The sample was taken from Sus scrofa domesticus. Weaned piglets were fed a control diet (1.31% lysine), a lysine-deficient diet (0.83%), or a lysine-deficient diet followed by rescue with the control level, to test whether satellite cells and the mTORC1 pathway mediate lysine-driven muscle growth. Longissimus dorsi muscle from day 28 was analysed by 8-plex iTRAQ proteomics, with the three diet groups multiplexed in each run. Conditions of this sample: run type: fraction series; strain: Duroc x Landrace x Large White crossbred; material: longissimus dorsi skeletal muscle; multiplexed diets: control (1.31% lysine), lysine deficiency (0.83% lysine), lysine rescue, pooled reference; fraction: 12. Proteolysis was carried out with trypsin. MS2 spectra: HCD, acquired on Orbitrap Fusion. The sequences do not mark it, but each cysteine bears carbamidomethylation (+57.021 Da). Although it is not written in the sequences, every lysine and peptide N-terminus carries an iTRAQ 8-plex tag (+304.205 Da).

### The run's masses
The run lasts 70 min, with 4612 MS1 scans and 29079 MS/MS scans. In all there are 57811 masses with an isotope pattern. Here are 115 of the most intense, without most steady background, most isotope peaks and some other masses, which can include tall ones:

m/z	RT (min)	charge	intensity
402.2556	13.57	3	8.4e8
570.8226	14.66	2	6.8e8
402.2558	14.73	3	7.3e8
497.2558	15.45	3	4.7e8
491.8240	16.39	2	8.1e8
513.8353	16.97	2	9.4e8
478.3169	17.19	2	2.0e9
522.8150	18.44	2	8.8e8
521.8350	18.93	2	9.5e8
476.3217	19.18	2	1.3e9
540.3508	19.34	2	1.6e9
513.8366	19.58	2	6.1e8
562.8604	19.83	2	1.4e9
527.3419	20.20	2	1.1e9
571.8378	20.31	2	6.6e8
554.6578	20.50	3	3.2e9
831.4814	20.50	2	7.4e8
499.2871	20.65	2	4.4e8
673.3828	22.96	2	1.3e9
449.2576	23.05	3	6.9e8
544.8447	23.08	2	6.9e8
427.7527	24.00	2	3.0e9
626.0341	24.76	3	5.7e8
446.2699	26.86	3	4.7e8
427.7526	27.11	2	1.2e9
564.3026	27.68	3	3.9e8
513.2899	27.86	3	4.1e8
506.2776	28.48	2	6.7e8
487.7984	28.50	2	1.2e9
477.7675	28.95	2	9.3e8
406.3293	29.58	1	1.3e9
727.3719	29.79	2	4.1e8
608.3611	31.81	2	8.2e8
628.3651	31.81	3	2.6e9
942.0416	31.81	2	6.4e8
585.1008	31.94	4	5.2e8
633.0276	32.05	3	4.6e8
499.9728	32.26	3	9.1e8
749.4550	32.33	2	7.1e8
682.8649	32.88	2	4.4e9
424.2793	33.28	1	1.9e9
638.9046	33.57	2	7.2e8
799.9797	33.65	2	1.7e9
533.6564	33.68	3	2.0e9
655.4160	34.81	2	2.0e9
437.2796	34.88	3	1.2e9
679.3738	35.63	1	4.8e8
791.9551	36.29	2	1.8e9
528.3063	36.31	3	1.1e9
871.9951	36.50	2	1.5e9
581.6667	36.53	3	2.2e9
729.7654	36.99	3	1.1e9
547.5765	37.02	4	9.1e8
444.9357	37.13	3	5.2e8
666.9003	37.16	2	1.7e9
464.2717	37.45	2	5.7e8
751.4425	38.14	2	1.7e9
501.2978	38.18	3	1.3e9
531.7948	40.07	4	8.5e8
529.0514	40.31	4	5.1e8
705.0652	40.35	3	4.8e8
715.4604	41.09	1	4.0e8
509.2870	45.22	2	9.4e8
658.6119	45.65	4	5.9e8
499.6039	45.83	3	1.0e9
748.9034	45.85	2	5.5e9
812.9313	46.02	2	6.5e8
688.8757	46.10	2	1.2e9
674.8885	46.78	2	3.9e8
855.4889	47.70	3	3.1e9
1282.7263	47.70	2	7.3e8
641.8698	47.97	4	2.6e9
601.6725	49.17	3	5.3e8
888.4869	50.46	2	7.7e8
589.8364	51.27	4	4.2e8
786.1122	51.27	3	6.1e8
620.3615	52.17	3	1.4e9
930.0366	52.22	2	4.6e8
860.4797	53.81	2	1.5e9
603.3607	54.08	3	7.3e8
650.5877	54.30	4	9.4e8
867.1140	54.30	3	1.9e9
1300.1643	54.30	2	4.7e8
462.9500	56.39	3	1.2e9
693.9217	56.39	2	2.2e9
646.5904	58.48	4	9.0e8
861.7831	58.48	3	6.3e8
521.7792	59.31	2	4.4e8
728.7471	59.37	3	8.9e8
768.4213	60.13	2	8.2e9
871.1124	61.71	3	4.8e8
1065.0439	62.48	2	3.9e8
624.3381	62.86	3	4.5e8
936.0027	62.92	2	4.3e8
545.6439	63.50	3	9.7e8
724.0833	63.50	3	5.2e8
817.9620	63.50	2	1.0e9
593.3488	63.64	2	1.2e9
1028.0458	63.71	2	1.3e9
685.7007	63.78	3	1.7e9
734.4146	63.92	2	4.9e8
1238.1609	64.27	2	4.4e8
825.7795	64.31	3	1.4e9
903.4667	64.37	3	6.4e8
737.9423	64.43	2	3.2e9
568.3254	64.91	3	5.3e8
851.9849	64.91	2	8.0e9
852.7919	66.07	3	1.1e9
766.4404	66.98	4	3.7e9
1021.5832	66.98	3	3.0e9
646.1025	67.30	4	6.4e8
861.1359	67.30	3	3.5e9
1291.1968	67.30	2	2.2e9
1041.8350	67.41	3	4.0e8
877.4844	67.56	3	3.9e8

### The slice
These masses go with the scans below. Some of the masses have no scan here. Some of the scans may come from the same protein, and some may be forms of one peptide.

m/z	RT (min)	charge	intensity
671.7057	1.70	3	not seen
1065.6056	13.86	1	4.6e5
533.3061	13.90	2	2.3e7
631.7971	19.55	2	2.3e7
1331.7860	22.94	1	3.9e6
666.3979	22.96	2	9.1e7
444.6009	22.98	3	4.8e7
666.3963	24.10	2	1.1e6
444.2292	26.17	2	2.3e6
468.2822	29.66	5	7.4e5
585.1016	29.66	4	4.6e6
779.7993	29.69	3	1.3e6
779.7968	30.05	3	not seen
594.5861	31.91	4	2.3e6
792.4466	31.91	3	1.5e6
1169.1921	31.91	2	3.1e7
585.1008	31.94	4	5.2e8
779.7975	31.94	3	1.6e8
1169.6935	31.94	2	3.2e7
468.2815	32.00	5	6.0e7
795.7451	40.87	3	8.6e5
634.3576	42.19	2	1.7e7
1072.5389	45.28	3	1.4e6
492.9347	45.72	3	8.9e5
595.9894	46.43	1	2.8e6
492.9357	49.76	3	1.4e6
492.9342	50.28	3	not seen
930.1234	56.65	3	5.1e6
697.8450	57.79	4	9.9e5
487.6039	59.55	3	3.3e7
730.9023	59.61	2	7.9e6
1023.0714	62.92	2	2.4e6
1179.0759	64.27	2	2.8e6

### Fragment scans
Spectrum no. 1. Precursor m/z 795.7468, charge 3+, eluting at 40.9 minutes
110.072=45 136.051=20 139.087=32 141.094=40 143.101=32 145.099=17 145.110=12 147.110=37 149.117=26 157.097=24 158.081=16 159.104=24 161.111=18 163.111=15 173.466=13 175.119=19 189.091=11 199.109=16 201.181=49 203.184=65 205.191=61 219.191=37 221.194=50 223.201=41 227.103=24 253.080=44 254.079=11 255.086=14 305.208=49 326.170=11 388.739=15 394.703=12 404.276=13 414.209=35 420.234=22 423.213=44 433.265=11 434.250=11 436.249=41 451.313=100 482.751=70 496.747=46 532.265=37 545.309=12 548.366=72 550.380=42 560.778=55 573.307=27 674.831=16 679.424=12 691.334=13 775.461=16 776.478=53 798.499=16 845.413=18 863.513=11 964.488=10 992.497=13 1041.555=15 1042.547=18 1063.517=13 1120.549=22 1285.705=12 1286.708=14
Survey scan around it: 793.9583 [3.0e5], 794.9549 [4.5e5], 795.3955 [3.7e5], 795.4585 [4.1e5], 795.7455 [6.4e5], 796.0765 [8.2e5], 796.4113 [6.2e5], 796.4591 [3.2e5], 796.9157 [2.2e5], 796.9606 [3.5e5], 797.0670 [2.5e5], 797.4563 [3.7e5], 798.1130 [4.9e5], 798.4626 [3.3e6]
Assigned peaks:
| m/z | ion |
|---|---|
| 451.313 | y1 +K |
| 550.380 | y2 +V |
| 679.424 | y3 +E |
| 776.478 | y4 +P |
| 388.739 | y4(2+) |
| 863.513 | y5 +S |
| 436.249 | b1 +M |
| 573.307 | b2 +H |
| 394.703 | b5(2+) +GGT |
| 845.413 | b6 +G |
| 423.213 | b6(2+) |
| 992.497 | b7 +F |
| 496.747 | b7(2+) |
| 1063.517 | b8 +A |
| 532.265 | b8(2+) |
| 1120.549 | b9 +G |
| 560.778 | b9(2+) |
| 674.831 | b11(2+) +ID |
| 414.209 | b6-H2O(2+) |
| 545.309 | a2 |
| 964.488 | a7 |
| 326.170 | int. PEV |
| 110.072 | imm(H) |
| 305.208 | tag ion |
Best candidate: MHGGTGFAGIDSSSPEVK (0.99)
Protein: Poly(rC) binding protein 1 (PCBP1, A0A8D1RAQ4)

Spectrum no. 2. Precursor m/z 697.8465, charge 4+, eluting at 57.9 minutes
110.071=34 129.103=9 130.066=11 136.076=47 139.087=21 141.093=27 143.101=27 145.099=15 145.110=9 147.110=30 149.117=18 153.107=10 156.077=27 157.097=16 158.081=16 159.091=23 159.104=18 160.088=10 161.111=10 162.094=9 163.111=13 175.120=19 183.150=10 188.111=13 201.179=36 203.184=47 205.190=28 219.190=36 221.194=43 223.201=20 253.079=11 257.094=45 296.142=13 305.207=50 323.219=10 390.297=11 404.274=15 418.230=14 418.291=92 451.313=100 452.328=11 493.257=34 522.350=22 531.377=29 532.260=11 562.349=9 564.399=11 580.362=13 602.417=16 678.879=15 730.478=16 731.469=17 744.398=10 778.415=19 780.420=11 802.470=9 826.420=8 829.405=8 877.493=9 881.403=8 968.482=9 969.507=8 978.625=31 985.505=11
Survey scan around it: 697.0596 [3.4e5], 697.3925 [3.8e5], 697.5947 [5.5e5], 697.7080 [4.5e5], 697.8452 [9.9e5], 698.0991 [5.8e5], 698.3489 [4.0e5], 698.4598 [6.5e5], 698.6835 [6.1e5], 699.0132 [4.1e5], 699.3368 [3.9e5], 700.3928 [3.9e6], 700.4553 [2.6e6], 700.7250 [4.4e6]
Assigned peaks:
| m/z | ion |
|---|---|
| 175.120 | y1 +R |
| 985.505 | y8 |
| 493.257 | y8(2+) |
| 418.291 | b1 +I |
| 531.377 | b2 +L |
| 602.417 | b3 +A |
| 730.478 | b4 +Q |
| 968.482 | y8-NH3 |
| 390.297 | a1 |
| 136.076 | imm(Y) |
Best candidate: ILAQM(ox)TGTEYMQDPDEEALRR at M+1 (0.30); else ILAQMTGTEYM(ox)QDPDEEALRR at M+1 (0.30)
Same sequence; the site is what is uncertain.
Protein: LIM domain binding 3 (A0A8D2C6K9), if the peptide is right

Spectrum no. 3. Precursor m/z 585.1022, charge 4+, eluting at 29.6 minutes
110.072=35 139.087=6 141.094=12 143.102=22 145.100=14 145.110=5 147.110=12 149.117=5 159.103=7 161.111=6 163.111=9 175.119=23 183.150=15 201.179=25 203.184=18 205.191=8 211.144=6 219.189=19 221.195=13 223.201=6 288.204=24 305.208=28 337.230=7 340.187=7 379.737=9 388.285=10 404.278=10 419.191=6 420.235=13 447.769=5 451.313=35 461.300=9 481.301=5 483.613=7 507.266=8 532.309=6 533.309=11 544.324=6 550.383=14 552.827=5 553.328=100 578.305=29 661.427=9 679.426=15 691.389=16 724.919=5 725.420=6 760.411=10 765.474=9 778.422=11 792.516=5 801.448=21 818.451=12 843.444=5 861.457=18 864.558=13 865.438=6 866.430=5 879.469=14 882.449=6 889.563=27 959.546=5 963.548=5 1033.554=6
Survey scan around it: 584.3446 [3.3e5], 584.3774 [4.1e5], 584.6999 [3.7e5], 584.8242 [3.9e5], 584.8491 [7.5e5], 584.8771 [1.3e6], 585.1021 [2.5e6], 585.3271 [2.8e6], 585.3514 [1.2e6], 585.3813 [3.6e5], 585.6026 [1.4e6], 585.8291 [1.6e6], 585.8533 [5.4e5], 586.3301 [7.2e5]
Assigned peaks:
| m/z | ion |
|---|---|
| 451.313 | y1 +K |
| 550.383 | y2 +V |
| 679.426 | y3 +E |
| 792.516 | y4 +I |
| 889.563 | y5 +P |
| 661.427 | y6(2+) +K |
| 420.235 | b1 +D |
| 507.266 | b2 +S |
| 578.305 | b3 +A |
| 691.389 | b4 +L |
| 778.422 | b5 +S |
| 879.469 | b6 +T |
| 724.919 | b8(2+) +HK |
| 483.613 | b8(3+) |
| 760.411 | b5-H2O |
| 861.457 | b6-H2O |
| 340.187 | int. PIE |
| 110.072 | imm(H) |
| 725.420 | b8(2+) isotope |
Best candidate: DSALSTHKPIEVK (0.99)
Protein: LIM domain binding 3 (A0A8D2C6K9)

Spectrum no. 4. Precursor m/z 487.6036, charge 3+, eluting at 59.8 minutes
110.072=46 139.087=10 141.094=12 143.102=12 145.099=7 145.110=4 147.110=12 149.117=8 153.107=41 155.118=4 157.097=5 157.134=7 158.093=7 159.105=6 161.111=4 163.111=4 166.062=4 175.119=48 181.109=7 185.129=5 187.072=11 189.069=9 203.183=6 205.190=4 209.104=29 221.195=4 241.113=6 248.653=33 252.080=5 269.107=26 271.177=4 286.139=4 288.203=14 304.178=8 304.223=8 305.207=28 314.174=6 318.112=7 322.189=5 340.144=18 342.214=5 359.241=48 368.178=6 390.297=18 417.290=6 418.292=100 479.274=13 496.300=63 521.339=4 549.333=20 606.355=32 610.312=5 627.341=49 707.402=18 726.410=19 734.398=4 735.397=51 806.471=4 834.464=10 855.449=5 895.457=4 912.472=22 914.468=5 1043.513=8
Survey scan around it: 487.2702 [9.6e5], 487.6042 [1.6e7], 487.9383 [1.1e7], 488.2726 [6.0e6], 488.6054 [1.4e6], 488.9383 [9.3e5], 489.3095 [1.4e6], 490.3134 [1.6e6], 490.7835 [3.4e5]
Assigned peaks:
| m/z | ion |
|---|---|
| 175.119 | y1 +R |
| 288.203 | y2 +L |
| 359.241 | y3 +A |
| 496.300 | y4 +H |
| 248.653 | y4(2+) |
| 627.341 | y5 +M |
| 314.174 | y5(2+) |
| 726.410 | y6 +V |
| 855.449 | y7 +E |
| 912.472 | y8 +G |
| 1043.513 | y9 +M |
| 418.292 | b1 +I |
| 549.333 | b2 +M |
| 606.355 | b3 +G |
| 735.397 | b4 +E |
| 834.464 | b5 +V |
| 158.093 | y1-NH3 |
| 271.177 | y2-NH3 |
| 342.214 | y3-NH3 |
| 479.274 | y4-NH3 |
| 610.312 | y5-NH3 |
| 521.339 | a2 |
| 707.402 | a4 |
| 806.471 | a5 |
| 157.134 | int. AL-CO |
| 181.109 | int. HA-CO |
| 185.129 | int. AL |
| 187.072 | int. GE |
| 189.069 | int. MG |
| 209.104 | int. HA |
| 241.113 | int. MH-CO |
| 269.107 | int. MH |
| 286.139 | int. GEV |
| 318.112 | int. MGE |
| 322.189 | int. HAL |
| 340.144 | int. MHA |
| 368.178 | int. VMH |
| 110.072 | imm(H) |
Best candidate: IMGEVMHALR (0.99)
Protein: LIM domain binding 3 (A0A8D2C6K9)

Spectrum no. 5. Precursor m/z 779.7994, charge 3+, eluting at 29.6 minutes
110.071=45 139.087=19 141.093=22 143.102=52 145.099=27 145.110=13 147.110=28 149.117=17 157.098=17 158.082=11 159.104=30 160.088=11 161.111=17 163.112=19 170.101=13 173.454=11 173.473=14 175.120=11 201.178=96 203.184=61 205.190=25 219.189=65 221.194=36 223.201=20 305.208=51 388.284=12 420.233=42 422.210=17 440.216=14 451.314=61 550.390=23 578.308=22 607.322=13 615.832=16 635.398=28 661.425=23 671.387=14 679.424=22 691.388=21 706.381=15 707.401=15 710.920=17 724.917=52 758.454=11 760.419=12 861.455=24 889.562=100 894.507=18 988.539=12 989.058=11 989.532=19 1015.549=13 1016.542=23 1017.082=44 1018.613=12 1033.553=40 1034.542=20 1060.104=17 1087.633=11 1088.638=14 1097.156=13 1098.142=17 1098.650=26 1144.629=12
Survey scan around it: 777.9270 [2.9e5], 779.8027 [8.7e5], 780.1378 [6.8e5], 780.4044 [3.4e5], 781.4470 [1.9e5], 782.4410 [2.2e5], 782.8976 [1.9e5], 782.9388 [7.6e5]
The same neutral mass as scan 3, at another charge and at about the same time. Recurring here: that scan's b3, b4, b8(2+), y1, y2, y3, y5 and y6(2+).
Assigned peaks:
| m/z | ion |
|---|---|
| 451.314 | y1 +K |
| 550.390 | y2 +V |
| 679.424 | y3 +E |
| 889.562 | y5 +PI |
| 661.425 | y6(2+) +K |
| 420.233 | b1 +D |
| 578.308 | b3 +SA |
| 691.388 | b4 +L |
| 1016.542 | b7 +STH |
| 724.917 | b8(2+) +K |
| 894.507 | b11(2+) +PIE |
| 760.419 | b5-H2O |
| 861.455 | b6-H2O |
| 110.071 | imm(H) |
Best candidate: DSALSTHKPIEVK (0.99)
Protein: LIM domain binding 3 (A0A8D2C6K9)

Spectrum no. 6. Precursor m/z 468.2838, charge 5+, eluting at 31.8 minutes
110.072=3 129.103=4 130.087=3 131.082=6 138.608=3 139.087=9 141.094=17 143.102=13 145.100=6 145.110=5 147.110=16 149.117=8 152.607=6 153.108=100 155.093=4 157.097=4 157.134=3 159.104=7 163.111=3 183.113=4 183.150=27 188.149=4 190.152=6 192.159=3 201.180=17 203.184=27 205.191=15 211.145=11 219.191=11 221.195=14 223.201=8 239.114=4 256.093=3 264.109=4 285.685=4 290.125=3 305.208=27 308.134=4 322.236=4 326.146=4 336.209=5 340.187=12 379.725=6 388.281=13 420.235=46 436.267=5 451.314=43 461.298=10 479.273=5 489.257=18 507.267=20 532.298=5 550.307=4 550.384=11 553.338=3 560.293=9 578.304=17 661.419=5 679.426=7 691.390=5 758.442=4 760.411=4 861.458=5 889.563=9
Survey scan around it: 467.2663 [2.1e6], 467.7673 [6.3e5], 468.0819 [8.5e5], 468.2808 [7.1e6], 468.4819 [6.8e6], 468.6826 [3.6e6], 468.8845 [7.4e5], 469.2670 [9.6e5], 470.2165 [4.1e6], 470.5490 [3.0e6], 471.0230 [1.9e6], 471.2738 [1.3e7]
Same neutral mass as scan 3, at another charge, but 2 min later. Shared peaks include that scan's b1, b2, b3, b4, y1, y2, y3 and y5.
Assigned peaks:
| m/z | ion |
|---|---|
| 451.314 | y1 +K |
| 550.384 | y2 +V |
| 679.426 | y3 +E |
| 889.563 | y5 +PI |
| 420.235 | b1 +D |
| 507.267 | b2 +S |
| 578.304 | b3 +A |
| 691.390 | b4 +L |
| 661.419 | y3-H2O |
| 489.257 | b2-H2O |
| 560.293 | b3-H2O |
| 760.411 | b5-H2O |
| 861.458 | b6-H2O |
| 479.273 | a2 |
| 550.307 | a3 |
| 308.134 | int. STH-H2O |
| 326.146 | int. STH |
| 340.187 | int. PIE |
| 758.442 | int. STHK |
| 110.072 | imm(H) |
Best candidate: DSALSTHKPIEVK (0.99)
Protein: LIM domain binding 3 (A0A8D2C6K9)

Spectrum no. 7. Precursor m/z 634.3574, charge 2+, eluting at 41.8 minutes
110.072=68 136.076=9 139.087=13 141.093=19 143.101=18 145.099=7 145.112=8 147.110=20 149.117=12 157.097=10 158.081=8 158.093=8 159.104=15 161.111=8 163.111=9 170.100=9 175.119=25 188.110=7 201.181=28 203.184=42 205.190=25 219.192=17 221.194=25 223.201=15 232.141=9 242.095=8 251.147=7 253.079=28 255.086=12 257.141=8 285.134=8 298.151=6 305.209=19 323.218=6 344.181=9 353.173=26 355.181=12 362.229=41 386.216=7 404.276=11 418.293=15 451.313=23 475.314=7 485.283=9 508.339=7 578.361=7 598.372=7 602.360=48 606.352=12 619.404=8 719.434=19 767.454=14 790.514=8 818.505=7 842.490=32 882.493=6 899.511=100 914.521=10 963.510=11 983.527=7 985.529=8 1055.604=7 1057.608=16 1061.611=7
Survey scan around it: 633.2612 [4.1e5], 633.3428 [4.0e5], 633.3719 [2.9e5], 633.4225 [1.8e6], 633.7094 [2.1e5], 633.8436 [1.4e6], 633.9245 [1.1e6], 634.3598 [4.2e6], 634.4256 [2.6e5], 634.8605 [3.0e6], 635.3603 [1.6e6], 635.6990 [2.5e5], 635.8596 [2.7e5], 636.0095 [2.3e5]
Assigned peaks:
| m/z | ion |
|---|---|
| 175.119 | y1 +R |
| 232.141 | y2 +G |
| 362.229 | b1 +G |
| 606.352 | b3 +PF |
| 719.434 | b4 +L |
| 818.505 | b5 +V |
| 158.093 | y1-NH3 |
| 386.216 | y4-CH4SO |
| 485.283 | y5-CH4SO |
| 842.490 | y8-CH4SO |
| 578.361 | a3 |
| 790.514 | a5 |
| 602.360 | precursor-CH4SO(2+) |
| 305.209 | tag ion |
Best candidate: GPFLVAM(ox)GR (0.90)
Protein: LIM domain binding 3 (A0A8D2C6K9)

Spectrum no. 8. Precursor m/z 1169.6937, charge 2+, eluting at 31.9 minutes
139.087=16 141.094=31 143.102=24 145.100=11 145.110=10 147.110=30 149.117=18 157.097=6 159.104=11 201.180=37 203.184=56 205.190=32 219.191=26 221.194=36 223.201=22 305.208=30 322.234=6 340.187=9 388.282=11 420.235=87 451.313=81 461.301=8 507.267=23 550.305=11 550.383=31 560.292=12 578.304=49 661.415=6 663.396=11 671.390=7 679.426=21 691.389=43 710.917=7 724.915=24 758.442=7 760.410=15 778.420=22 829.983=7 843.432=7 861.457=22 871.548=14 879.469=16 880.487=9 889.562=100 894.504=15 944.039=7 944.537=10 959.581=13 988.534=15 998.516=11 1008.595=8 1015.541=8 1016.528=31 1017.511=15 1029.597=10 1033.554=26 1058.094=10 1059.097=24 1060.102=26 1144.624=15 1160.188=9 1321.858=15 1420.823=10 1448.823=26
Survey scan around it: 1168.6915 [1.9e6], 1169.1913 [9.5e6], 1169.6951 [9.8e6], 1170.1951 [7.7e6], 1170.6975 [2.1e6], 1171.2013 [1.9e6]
Assigned peaks:
| m/z | ion |
|---|---|
| 451.313 | y1 +K |
| 550.383 | y2 +V |
| 679.426 | y3 +E |
| 889.562 | y5 +PI |
| 1321.858 | y6 +K |
| 959.581 | y12(2+) |
| 420.235 | b1 +D |
| 507.267 | b2 +S |
| 578.304 | b3 +A |
| 691.389 | b4 +L |
| 778.420 | b5 +S |
| 879.469 | b6 +T |
| 1016.528 | b7 +H |
| 1448.823 | b8 +K |
| 724.915 | b8(2+) |
| 829.983 | b10(2+) +PI |
| 894.504 | b11(2+) +E |
| 944.039 | b12(2+) +V |
| 661.415 | y3-H2O |
| 871.548 | y5-H2O |
| 560.292 | b3-H2O |
| 760.410 | b5-H2O |
| 861.457 | b6-H2O |
| 998.516 | b7-H2O |
| 550.305 | a3 |
| 663.396 | a4 |
| 988.534 | a7 |
| 1420.823 | a8 |
| 1160.188 | precursor-H2O(2+) |
| 340.187 | int. PIE |
| 758.442 | int. STHK |
| 944.537 | b12(2+) isotope |
Best candidate: DSALSTHKPIEVK at M+1 (0.99)
Protein: LIM domain binding 3 (A0A8D2C6K9)

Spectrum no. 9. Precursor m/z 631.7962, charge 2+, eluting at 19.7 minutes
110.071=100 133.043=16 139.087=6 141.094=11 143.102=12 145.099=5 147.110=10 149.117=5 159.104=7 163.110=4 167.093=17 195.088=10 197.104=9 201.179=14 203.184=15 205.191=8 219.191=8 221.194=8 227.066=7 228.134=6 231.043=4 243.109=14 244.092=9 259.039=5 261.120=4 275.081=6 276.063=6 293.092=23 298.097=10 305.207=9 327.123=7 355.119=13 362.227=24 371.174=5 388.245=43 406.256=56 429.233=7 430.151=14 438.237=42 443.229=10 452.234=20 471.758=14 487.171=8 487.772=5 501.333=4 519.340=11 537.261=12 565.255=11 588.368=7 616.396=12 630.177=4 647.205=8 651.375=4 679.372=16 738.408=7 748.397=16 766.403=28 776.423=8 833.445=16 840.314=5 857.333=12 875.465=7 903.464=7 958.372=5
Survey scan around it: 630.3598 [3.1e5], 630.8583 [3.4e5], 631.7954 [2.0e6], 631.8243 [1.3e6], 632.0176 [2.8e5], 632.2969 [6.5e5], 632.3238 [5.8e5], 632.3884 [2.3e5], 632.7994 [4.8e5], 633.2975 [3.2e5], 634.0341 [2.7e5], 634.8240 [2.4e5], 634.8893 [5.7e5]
Assigned peaks:
| m/z | ion |
|---|---|
| 293.092 | y2 +CN |
| 430.151 | y3 +H |
| 487.171 | y4 +G |
| 244.092 | y4(2+) |
| 647.205 | y5 +C |
| 857.333 | y7 +PL |
| 406.256 | b1 +T |
| 616.396 | b3 +PL |
| 776.423 | b4 +C |
| 833.445 | b5 +G |
| 275.081 | y2-H2O |
| 276.063 | y2-NH3 |
| 630.177 | y5-NH3 |
| 840.314 | y7-NH3 |
| 355.119 | int. CGH |
| 371.174 | int. PLC |
| 565.255 | int. PLCGH |
| 110.071 | imm(H) |
| 133.043 | imm(C(cam)) |
Best candidate: TPLCGHCN (0.98)
Protein: LIM domain binding 3 (A0A8D2C6K9)

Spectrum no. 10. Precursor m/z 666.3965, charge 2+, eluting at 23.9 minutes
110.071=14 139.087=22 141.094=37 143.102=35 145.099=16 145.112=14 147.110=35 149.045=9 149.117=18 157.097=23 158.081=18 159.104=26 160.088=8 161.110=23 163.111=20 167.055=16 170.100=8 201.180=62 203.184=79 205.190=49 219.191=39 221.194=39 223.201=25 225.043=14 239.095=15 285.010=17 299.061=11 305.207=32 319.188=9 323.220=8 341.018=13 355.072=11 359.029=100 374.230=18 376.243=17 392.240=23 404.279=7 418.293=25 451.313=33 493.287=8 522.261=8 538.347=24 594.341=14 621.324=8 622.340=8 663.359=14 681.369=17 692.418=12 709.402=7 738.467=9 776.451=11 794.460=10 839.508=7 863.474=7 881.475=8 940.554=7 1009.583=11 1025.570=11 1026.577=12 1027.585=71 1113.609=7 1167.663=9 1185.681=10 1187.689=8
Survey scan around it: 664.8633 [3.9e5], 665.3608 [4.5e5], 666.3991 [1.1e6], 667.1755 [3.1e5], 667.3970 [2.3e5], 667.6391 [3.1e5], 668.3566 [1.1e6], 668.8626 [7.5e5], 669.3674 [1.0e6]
Assigned peaks:
| m/z | ion |
|---|---|
| 451.313 | y1 +K |
| 538.347 | y2 +S |
| 738.467 | y4 +SI |
| 839.508 | y5 +T |
| 940.554 | y6 +T |
| 392.240 | b1 +S |
| 493.287 | b2 +T |
| 594.341 | b3 +T |
| 681.369 | b4 +S |
| 794.460 | b5 +I |
| 881.475 | b6 +S |
| 663.359 | b4-H2O |
| 776.451 | b5-H2O |
| 863.474 | b6-H2O |
Best candidate: STTSISK (0.90)
Protein: LIM domain binding 3 (A0A8D2C6K9)

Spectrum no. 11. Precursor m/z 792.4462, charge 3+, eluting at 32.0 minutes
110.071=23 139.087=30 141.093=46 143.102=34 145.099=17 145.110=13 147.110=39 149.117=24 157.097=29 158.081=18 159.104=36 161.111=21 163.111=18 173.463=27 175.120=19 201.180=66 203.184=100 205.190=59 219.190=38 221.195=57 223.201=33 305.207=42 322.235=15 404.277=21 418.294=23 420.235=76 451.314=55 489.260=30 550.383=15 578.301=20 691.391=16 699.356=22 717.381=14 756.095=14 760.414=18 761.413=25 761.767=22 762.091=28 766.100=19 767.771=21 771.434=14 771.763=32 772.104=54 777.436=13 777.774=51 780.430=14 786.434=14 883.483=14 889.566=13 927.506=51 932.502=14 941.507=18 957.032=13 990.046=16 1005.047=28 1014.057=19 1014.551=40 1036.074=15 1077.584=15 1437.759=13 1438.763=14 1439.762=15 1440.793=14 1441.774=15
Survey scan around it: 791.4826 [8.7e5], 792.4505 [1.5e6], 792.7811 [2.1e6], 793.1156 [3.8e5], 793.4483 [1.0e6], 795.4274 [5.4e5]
Relative to scan 6, this peptide measures about 37.93 Da heavier. Shared peaks include that scan's b1, b3, b4, y1 and y2. Moved by the same mass: scan 6's y5 to 927.506.
Assigned peaks:
| m/z | ion |
|---|---|
| 451.314 | y1 +K |
| 550.383 | y2 +V |
| 717.381 | y3 +E(ca) |
| 927.506 | y5 +PI |
| 420.235 | b1 +D |
| 578.301 | b3 +SA |
| 691.391 | b4 +L |
| 699.356 | y3-H2O |
| 489.260 | b2-H2O |
| 760.414 | b5-H2O |
| 786.434 | precursor-H2O(3+) |
| 110.071 | imm(H) |
Best candidate: DSALSTHKPIEVK + a calcium ion in place of two protons (+37.947 Da) (site open) (0.90)
Protein: LIM domain binding 3 (A0A8D2C6K9)

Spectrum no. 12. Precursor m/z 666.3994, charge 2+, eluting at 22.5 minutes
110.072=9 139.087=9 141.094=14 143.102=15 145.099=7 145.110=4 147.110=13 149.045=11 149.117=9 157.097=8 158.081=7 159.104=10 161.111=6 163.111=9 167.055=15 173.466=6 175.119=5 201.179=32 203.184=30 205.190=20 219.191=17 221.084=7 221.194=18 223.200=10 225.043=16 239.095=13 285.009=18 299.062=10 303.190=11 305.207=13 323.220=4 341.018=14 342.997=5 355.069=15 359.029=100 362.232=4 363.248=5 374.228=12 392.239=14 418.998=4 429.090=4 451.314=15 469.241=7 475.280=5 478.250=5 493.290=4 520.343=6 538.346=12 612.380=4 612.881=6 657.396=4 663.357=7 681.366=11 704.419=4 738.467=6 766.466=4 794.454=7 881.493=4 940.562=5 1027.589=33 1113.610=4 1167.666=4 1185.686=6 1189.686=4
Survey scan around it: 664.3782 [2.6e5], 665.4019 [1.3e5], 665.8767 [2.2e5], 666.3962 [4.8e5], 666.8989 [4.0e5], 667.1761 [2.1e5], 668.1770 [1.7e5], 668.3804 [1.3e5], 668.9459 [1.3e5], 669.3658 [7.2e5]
Same precursor as scan 10. Recurring here: that scan's b2, b4, b5, b6, y1, y2, y4 and y6.
Assigned peaks:
| m/z | ion |
|---|---|
| 451.314 | y1 +K |
| 538.346 | y2 +S |
| 738.467 | y4 +SI |
| 940.562 | y6 +TT |
| 392.239 | b1 +S |
| 493.290 | b2 +T |
| 681.366 | b4 +TS |
| 794.454 | b5 +I |
| 881.493 | b6 +S |
| 520.343 | y2-H2O |
| 475.280 | b2-H2O |
| 663.357 | b4-H2O |
| 657.396 | precursor-H2O(2+) |
Best candidate: STTSISK (0.90)
Protein: LIM domain binding 3 (A0A8D2C6K9)

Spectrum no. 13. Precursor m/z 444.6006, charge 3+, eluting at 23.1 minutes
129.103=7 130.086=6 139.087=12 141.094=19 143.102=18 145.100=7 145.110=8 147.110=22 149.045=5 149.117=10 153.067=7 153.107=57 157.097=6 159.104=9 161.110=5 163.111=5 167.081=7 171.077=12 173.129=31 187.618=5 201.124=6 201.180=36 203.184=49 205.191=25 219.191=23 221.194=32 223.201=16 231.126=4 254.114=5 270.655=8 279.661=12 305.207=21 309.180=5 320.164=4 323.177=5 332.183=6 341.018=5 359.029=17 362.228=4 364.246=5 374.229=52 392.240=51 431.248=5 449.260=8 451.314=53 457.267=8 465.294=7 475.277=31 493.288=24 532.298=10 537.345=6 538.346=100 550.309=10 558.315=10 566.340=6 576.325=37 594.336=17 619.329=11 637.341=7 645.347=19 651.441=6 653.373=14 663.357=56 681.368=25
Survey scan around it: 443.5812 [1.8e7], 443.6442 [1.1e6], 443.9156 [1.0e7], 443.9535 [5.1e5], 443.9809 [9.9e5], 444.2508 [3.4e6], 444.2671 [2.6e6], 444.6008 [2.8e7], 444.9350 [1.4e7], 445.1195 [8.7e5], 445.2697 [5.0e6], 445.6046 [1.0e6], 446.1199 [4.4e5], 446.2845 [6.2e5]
The same neutral mass as scan 10, at another charge. The peaks in common include that scan's b1, b2, b3, b4, y1 and y2.
Assigned peaks:
| m/z | ion |
|---|---|
| 451.314 | y1 +K |
| 538.346 | y2 +S |
| 392.240 | b1 +S |
| 493.288 | b2 +T |
| 594.336 | b3 +T |
| 681.368 | b4 +S |
| 475.277 | b2-H2O |
| 576.325 | b3-H2O |
| 663.357 | b4-H2O |
| 364.246 | a1 |
| 465.294 | a2 |
| 566.340 | a3 |
| 653.373 | a4 |
Best candidate: STTSISK (0.99)
Protein: LIM domain binding 3 (A0A8D2C6K9)

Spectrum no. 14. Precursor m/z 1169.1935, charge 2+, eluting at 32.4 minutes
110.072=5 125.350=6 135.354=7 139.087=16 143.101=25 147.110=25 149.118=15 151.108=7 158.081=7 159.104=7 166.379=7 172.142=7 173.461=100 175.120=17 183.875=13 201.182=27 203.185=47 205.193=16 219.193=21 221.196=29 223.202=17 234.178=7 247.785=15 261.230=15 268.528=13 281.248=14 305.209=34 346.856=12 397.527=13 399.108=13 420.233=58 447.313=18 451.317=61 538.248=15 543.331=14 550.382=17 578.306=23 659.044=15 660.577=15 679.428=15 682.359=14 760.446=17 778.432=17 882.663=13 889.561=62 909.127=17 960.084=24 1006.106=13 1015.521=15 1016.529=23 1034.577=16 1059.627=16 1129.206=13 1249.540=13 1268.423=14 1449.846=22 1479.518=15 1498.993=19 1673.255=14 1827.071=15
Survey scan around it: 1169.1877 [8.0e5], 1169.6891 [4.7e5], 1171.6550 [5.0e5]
Same neutral mass as scan 5, at another charge, but 3 min later. The peaks in common include that scan's b1, b3, b7, y1, y2, y3 and y5.
Assigned peaks:
| m/z | ion |
|---|---|
| 451.317 | y1 +K |
| 550.382 | y2 +V |
| 679.428 | y3 +E |
| 889.561 | y5 +PI |
| 420.233 | b1 +D |
| 578.306 | b3 +SA |
| 778.432 | b5 +LS |
| 1016.529 | b7 +TH |
| 110.072 | imm(H) |
| 305.209 | tag ion |
Best candidate: DSALSTHKPIEVK (0.99)
Protein: LIM domain binding 3 (A0A8D2C6K9)

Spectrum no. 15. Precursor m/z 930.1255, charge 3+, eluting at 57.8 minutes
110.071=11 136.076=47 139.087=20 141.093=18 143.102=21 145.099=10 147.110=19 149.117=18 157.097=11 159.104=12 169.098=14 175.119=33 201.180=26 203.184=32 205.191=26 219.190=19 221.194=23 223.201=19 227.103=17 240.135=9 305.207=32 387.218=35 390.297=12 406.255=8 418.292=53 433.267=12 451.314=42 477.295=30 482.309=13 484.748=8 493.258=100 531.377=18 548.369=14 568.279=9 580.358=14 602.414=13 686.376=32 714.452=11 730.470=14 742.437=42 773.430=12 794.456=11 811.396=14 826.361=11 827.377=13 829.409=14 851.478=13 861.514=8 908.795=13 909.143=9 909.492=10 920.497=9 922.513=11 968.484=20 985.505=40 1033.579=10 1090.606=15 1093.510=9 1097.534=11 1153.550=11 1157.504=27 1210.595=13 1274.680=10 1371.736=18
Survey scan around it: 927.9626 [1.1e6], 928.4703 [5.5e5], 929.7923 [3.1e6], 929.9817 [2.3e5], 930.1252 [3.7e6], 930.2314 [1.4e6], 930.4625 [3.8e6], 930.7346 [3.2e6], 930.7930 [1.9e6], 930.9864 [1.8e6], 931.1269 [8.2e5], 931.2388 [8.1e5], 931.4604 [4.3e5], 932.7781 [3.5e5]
Assigned peaks:
| m/z | ion |
|---|---|
| 175.119 | y1 +R |
| 773.430 | y6 |
| 387.218 | y6(2+) |
| 985.505 | y8 +PD |
| 493.258 | y8(2+) |
| 418.292 | b1 +I |
| 531.377 | b2 +L |
| 602.414 | b3 +A |
| 730.470 | b4 +Q |
| 861.514 | b5 +M |
| 968.484 | y8-NH3 |
| 484.748 | y8-NH3(2+) |
| 1210.595 | y10-H2O |
| 390.297 | a1 |
| 136.076 | imm(Y) |
Best candidate: ILAQMTGTEYM(ox)QDPDEEALRR at M+1 (0.75); else ILAQM(ox)TGTEYMQDPDEEALRR at M+1 (0.10)
Same sequence; the site is what is uncertain.
Protein: LIM domain binding 3 (A0A8D2C6K9)

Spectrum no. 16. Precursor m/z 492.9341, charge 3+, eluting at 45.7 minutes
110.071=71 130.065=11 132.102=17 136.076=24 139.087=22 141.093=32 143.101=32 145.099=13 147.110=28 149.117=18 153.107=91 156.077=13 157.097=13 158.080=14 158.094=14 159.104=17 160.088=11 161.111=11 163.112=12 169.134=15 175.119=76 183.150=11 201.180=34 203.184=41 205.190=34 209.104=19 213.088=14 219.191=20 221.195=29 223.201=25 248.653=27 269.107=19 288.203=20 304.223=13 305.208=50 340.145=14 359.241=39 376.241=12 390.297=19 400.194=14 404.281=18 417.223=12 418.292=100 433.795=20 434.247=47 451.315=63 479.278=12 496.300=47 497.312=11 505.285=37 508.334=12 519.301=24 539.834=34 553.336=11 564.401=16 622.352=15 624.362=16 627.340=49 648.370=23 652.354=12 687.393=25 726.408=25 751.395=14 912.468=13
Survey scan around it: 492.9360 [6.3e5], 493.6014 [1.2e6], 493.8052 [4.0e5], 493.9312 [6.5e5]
Against scan 4, this peptide measures about 15.99 Da heavier. Shared peaks include scan 4's y1, y2, y3, y4, y4(2+), y5, y6 and y8. Shifted by that mass: that scan's b3 to 622.352, b4 to 751.395.
Assigned peaks:
| m/z | ion |
|---|---|
| 175.119 | y1 +R |
| 288.203 | y2 +L |
| 359.241 | y3 +A |
| 496.300 | y4 +H |
| 248.653 | y4(2+) |
| 627.340 | y5 +M |
| 726.408 | y6 +V |
| 912.468 | y8 +GE |
| 418.292 | b1 +I |
| 622.352 | b3 +M(ox)G |
| 751.395 | b4 +E |
| 158.094 | y1-NH3 |
| 479.278 | y4-NH3 |
| 687.393 | b4-CH4SO |
| 390.297 | a1 |
| 340.145 | int. MHA |
| 110.071 | imm(H) |
Best candidate: IM(ox)GEVMHALR (0.99)
Protein: LIM domain binding 3 (A0A8D2C6K9)

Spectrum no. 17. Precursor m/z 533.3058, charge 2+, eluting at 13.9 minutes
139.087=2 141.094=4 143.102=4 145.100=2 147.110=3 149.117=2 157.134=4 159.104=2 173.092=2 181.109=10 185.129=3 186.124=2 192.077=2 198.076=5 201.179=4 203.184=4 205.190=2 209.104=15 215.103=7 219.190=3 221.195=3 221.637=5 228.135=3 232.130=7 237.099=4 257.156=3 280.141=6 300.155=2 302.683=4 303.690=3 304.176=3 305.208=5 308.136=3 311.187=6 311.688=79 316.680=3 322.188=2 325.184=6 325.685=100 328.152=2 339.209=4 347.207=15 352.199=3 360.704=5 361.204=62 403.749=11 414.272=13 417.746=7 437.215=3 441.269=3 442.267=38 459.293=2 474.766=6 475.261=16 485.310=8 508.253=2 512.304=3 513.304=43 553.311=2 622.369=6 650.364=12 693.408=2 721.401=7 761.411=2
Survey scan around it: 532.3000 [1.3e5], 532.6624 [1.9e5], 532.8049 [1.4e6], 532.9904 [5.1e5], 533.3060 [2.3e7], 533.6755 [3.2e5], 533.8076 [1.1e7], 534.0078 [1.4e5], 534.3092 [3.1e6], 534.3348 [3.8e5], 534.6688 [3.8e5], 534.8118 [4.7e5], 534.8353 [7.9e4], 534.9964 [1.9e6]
Assigned peaks:
| m/z | ion |
|---|---|
| 232.130 | y2 +NV |
| 553.311 | y5 +HAI |
| 442.267 | b1 +H |
| 513.304 | b2 +A |
| 650.364 | b3 +H |
| 721.401 | b4 +A |
| 361.204 | b4(2+) |
| 417.746 | b5(2+) +I |
| 474.766 | b6(2+) +N |
| 215.103 | y2-NH3 |
| 352.199 | b4-H2O(2+) |
| 414.272 | a1 |
| 485.310 | a2 |
| 622.369 | a3 |
| 693.408 | a4 |
| 280.141 | int. AHA |
| 322.188 | int. HAI |
| 305.208 | tag ion |
Best candidate: HAHAINV (0.95)
Protein: LIM domain binding 3 (A0A8D2C6K9)

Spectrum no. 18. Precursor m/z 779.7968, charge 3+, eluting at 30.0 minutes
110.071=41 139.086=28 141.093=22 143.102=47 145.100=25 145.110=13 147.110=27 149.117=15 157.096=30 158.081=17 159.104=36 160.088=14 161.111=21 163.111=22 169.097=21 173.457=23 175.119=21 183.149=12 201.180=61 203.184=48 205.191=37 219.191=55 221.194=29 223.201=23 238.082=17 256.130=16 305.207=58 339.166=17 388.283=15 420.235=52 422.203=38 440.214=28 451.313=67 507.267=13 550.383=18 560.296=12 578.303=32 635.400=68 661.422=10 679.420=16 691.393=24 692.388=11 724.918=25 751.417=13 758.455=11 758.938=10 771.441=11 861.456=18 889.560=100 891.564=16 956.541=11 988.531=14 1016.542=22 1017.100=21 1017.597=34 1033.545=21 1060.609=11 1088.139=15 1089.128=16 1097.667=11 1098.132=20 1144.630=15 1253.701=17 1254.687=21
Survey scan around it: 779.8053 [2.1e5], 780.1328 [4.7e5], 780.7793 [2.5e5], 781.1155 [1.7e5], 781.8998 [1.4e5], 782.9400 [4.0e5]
The same neutral mass as scan 14, in a different charge state, but 2 min earlier. The peaks in common include that scan's b1, b3, b7, y1, y2, y3 and y5.
Assigned peaks:
| m/z | ion |
|---|---|
| 451.313 | y1 +K |
| 550.383 | y2 +V |
| 679.420 | y3 +E |
| 889.560 | y5 +PI |
| 420.235 | b1 +D |
| 507.267 | b2 +S |
| 578.303 | b3 +A |
| 691.393 | b4 +L |
| 1016.542 | b7 +STH |
| 724.918 | b8(2+) +K |
| 661.422 | y3-H2O |
| 560.296 | b3-H2O |
| 861.456 | b6-H2O |
| 988.531 | a7 |
| 110.071 | imm(H) |
Best candidate: DSALSTHKPIEVK (0.99)
Protein: LIM domain binding 3 (A0A8D2C6K9)

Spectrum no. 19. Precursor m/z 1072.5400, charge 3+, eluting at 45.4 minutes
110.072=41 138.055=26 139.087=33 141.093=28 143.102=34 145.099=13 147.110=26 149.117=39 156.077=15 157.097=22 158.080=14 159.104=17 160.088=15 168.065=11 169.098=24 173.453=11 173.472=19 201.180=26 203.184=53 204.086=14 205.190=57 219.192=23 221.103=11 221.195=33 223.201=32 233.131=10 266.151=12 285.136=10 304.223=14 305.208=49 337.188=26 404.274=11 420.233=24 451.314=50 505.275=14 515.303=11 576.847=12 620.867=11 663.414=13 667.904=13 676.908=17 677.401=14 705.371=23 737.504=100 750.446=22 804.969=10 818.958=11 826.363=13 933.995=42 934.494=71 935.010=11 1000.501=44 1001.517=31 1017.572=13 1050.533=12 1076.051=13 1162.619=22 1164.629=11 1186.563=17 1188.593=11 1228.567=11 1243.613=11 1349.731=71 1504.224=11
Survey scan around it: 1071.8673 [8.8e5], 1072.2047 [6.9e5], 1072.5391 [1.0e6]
Assigned peaks:
| m/z | ion |
|---|---|
| 451.314 | y1 +K |
| 1000.501 | y5 |
| 1186.563 | y7 +GE |
| 826.363 | y18(3+) |
| 737.504 | b1 +K |
| 576.847 | b5(2+) |
| 676.908 | b7(2+) +SL |
| 750.446 | b8(2+) +F |
| 818.958 | b9(2+) +H |
| 667.904 | b7-H2O(2+) |
| 1050.533 | precursor-CH4SO(3+) |
| 110.072 | imm(H) |
| 305.208 | tag ion |
Best candidate: KPFGNSLFHM(ox)EDGEPYCEK at M+2 (0.85)
Protein: LIM domain binding 3 (A0A8D2C6K9)

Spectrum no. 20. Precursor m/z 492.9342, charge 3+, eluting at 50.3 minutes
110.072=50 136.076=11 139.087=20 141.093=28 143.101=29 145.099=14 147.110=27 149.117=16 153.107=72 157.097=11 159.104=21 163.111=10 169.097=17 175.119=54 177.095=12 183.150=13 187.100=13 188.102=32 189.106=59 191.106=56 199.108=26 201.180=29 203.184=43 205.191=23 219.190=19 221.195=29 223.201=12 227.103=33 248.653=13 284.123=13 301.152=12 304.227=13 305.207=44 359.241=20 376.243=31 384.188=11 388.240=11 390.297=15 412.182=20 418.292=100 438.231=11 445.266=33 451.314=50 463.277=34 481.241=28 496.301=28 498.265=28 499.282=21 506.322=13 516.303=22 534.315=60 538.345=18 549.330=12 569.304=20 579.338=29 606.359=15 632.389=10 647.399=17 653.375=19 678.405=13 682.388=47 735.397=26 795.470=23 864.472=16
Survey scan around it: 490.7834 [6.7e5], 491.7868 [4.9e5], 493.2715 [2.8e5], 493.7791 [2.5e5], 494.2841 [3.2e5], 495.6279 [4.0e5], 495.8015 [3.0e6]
Same precursor as scan 16, but 5 min later. A modification may sit on another residue here, which would move the fragments between the two sites. The peaks in common include scan 16's b1, y1, y3, y4 and y4(2+).
Assigned peaks:
| m/z | ion |
|---|---|
| 175.119 | y1 +R |
| 359.241 | y3 +AL |
| 496.301 | y4 +H |
| 248.653 | y4(2+) |
| 418.292 | b1 +I |
| 549.330 | b2 +M |
| 606.359 | b3 +G |
| 735.397 | b4 +E |
| 579.338 | y5-CH4SO |
| 678.405 | y6-CH4SO |
| 864.472 | y8-CH4SO |
| 390.297 | a1 |
| 110.072 | imm(H) |
Best candidate: IMGEVM(ox)HALR (0.99)
Protein: LIM domain binding 3 (A0A8D2C6K9)

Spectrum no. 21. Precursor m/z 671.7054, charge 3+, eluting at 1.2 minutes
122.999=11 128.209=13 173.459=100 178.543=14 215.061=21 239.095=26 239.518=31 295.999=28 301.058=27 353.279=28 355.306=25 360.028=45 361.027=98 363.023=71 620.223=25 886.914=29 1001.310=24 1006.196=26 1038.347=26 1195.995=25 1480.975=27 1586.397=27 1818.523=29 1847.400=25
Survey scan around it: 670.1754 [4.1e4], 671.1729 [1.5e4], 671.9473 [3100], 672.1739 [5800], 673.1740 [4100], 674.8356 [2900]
Assigned peaks: nothing assigned
Best candidate: none found

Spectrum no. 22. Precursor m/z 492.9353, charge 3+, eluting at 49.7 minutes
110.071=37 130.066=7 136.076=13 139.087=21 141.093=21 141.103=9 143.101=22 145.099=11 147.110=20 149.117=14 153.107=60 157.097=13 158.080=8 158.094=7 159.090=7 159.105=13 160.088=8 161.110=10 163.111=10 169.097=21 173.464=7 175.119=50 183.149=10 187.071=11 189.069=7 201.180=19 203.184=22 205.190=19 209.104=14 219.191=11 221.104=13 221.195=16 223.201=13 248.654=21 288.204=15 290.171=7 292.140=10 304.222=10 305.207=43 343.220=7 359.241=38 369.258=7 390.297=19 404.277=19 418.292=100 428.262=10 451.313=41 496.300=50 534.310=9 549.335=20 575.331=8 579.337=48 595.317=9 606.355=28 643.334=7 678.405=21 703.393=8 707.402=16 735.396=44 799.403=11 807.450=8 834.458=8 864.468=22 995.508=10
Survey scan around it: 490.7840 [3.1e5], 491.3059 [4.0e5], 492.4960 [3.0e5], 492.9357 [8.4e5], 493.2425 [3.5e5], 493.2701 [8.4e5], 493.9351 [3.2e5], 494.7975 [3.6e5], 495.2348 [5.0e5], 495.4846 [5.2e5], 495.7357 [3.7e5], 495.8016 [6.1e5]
Same precursor as scan 20. Recurring here: that scan's b1, b2, b3, b4, y1, y3, y4 and y4(2+).
Assigned peaks:
| m/z | ion |
|---|---|
| 175.119 | y1 +R |
| 288.204 | y2 +L |
| 359.241 | y3 +A |
| 496.300 | y4 +H |
| 248.654 | y4(2+) |
| 643.334 | y5 +M(ox) |
| 418.292 | b1 +I |
| 549.335 | b2 +M |
| 606.355 | b3 +G |
| 735.396 | b4 +E |
| 834.458 | b5 +V |
| 158.094 | y1-NH3 |
| 579.337 | y5-CH4SO |
| 678.405 | y6-CH4SO |
| 807.450 | y7-CH4SO |
| 864.468 | y8-CH4SO |
| 995.508 | y9-CH4SO |
| 390.297 | a1 |
| 707.402 | a4 |
| 110.071 | imm(H) |
Best candidate: IMGEVM(ox)HALR (0.99)
Protein: LIM domain binding 3 (A0A8D2C6K9)

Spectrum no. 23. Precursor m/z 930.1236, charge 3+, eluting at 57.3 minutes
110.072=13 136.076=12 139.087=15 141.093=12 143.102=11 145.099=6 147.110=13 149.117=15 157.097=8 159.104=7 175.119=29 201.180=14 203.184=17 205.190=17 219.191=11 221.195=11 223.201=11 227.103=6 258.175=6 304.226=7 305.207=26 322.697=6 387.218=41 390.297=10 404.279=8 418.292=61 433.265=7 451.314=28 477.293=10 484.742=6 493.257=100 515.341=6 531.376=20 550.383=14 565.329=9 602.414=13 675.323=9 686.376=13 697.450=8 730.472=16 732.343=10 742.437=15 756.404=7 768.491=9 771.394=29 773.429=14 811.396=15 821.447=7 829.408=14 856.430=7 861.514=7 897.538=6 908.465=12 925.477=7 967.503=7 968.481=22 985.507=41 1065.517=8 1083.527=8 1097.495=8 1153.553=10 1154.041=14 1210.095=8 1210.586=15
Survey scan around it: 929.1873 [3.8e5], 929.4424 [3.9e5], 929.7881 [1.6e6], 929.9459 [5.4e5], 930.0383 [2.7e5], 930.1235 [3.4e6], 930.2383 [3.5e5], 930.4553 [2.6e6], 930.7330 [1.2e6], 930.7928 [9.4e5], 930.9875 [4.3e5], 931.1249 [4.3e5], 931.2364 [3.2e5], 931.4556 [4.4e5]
Assigned peaks:
| m/z | ion |
|---|---|
| 175.119 | y1 +R |
| 515.341 | y4 +ALR |
| 258.175 | y4(2+) |
| 322.697 | y5(2+) +E |
| 773.429 | y6 +E |
| 387.218 | y6(2+) |
| 985.507 | y8 +PD |
| 493.257 | y8(2+) |
| 531.376 | b2 +IL |
| 602.414 | b3 +A |
| 730.472 | b4 +Q |
| 861.514 | b5 +M |
| 756.404 | y6-NH3 |
| 967.503 | y8-H2O |
| 968.481 | y8-NH3 |
| 484.742 | y8-NH3(2+) |
| 1210.586 | y10-H2O |
| 908.465 | precursor-CH4SO(3+) |
| 136.076 | imm(Y) |
Best candidate: ILAQMTGTEYM(ox)QDPDEEALRR at M+1 (0.90); else ILAQM(ox)TGTEYMQDPDEEALRR at M+1 (0.10)
Same sequence; the site is what is uncertain.
Protein: LIM domain binding 3 (A0A8D2C6K9)

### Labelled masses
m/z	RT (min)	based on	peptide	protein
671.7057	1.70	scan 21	unlabelled	-
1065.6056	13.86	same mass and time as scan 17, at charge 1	HAHAINV	LIM domain binding 3 (A0A8D2C6K9)
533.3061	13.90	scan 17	HAHAINV	LIM domain binding 3 (A0A8D2C6K9)
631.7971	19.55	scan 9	TPLCGHCN	LIM domain binding 3 (A0A8D2C6K9)
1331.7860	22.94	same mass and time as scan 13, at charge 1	STTSISK	LIM domain binding 3 (A0A8D2C6K9)
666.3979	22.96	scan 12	STTSISK	LIM domain binding 3 (A0A8D2C6K9)
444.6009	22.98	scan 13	STTSISK	LIM domain binding 3 (A0A8D2C6K9)
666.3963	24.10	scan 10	STTSISK	LIM domain binding 3 (A0A8D2C6K9)
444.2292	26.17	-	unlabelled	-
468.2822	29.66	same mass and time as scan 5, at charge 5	DSALSTHKPIEVK	LIM domain binding 3 (A0A8D2C6K9)
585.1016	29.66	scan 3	DSALSTHKPIEVK	LIM domain binding 3 (A0A8D2C6K9)
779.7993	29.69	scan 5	DSALSTHKPIEVK	LIM domain binding 3 (A0A8D2C6K9)
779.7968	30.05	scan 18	DSALSTHKPIEVK	LIM domain binding 3 (A0A8D2C6K9)
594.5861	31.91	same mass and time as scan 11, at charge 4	DSALSTHKPIEVK plus a calcium ion in place of two protons (+37.947 Da), site not determined	LIM domain binding 3 (A0A8D2C6K9)
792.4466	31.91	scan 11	DSALSTHKPIEVK and a calcium ion in place of two protons (+37.947 Da), position not fixed by the fragments	LIM domain binding 3 (A0A8D2C6K9)
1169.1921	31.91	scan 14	DSALSTHKPIEVK	LIM domain binding 3 (A0A8D2C6K9)
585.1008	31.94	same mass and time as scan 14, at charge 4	DSALSTHKPIEVK	LIM domain binding 3 (A0A8D2C6K9)
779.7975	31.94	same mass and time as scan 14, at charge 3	DSALSTHKPIEVK	LIM domain binding 3 (A0A8D2C6K9)
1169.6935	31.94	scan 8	DSALSTHKPIEVK at M+1	LIM domain binding 3 (A0A8D2C6K9)
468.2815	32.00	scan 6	DSALSTHKPIEVK	LIM domain binding 3 (A0A8D2C6K9)
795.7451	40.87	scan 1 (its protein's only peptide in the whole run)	MHGGTGFAGIDSSSPEVK	PCBP1 (rests on one peptide)
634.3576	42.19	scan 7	GPFLVAM(ox)GR	LIM domain binding 3 (A0A8D2C6K9)
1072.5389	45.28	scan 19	KPFGNSLFHM(ox)EDGEPYCEK at M+2	LIM domain binding 3 (A0A8D2C6K9)
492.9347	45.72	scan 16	IM(ox)GEVMHALR	LIM domain binding 3 (A0A8D2C6K9)
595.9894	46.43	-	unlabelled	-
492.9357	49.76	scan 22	IMGEVM(ox)HALR	LIM domain binding 3 (A0A8D2C6K9)
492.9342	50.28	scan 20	IMGEVM(ox)HALR	LIM domain binding 3 (A0A8D2C6K9)
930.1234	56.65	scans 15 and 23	ILAQMTGTEYM(ox)QDPDEEALRR at M+1 (site uncertain)	LIM domain binding 3 (A0A8D2C6K9)
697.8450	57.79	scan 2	ILAQM(ox)TGTEYMQDPDEEALRR at M+1 (only a guess)	LIM domain binding 3 (A0A8D2C6K9), if the peptide is right
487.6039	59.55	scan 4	IMGEVMHALR	LIM domain binding 3 (A0A8D2C6K9)
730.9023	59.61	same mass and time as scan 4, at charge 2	IMGEVMHALR	LIM domain binding 3 (A0A8D2C6K9)
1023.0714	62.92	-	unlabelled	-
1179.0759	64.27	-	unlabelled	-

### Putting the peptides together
- Scans 3, 4, 5, 6, 7, 8, 9, 10, 11, 12, 13, 14, 15, 16, 17, 18, 19, 20, 22 and 23: 8 peptides of LIM domain binding 3 (A0A8D2C6K9). These scans cover residues 129-141, 235-255, 449-455, 494-501, 506-514, 563-572, 587-605 and 667-673 of its 673 residues. Scan 2 may belong here too.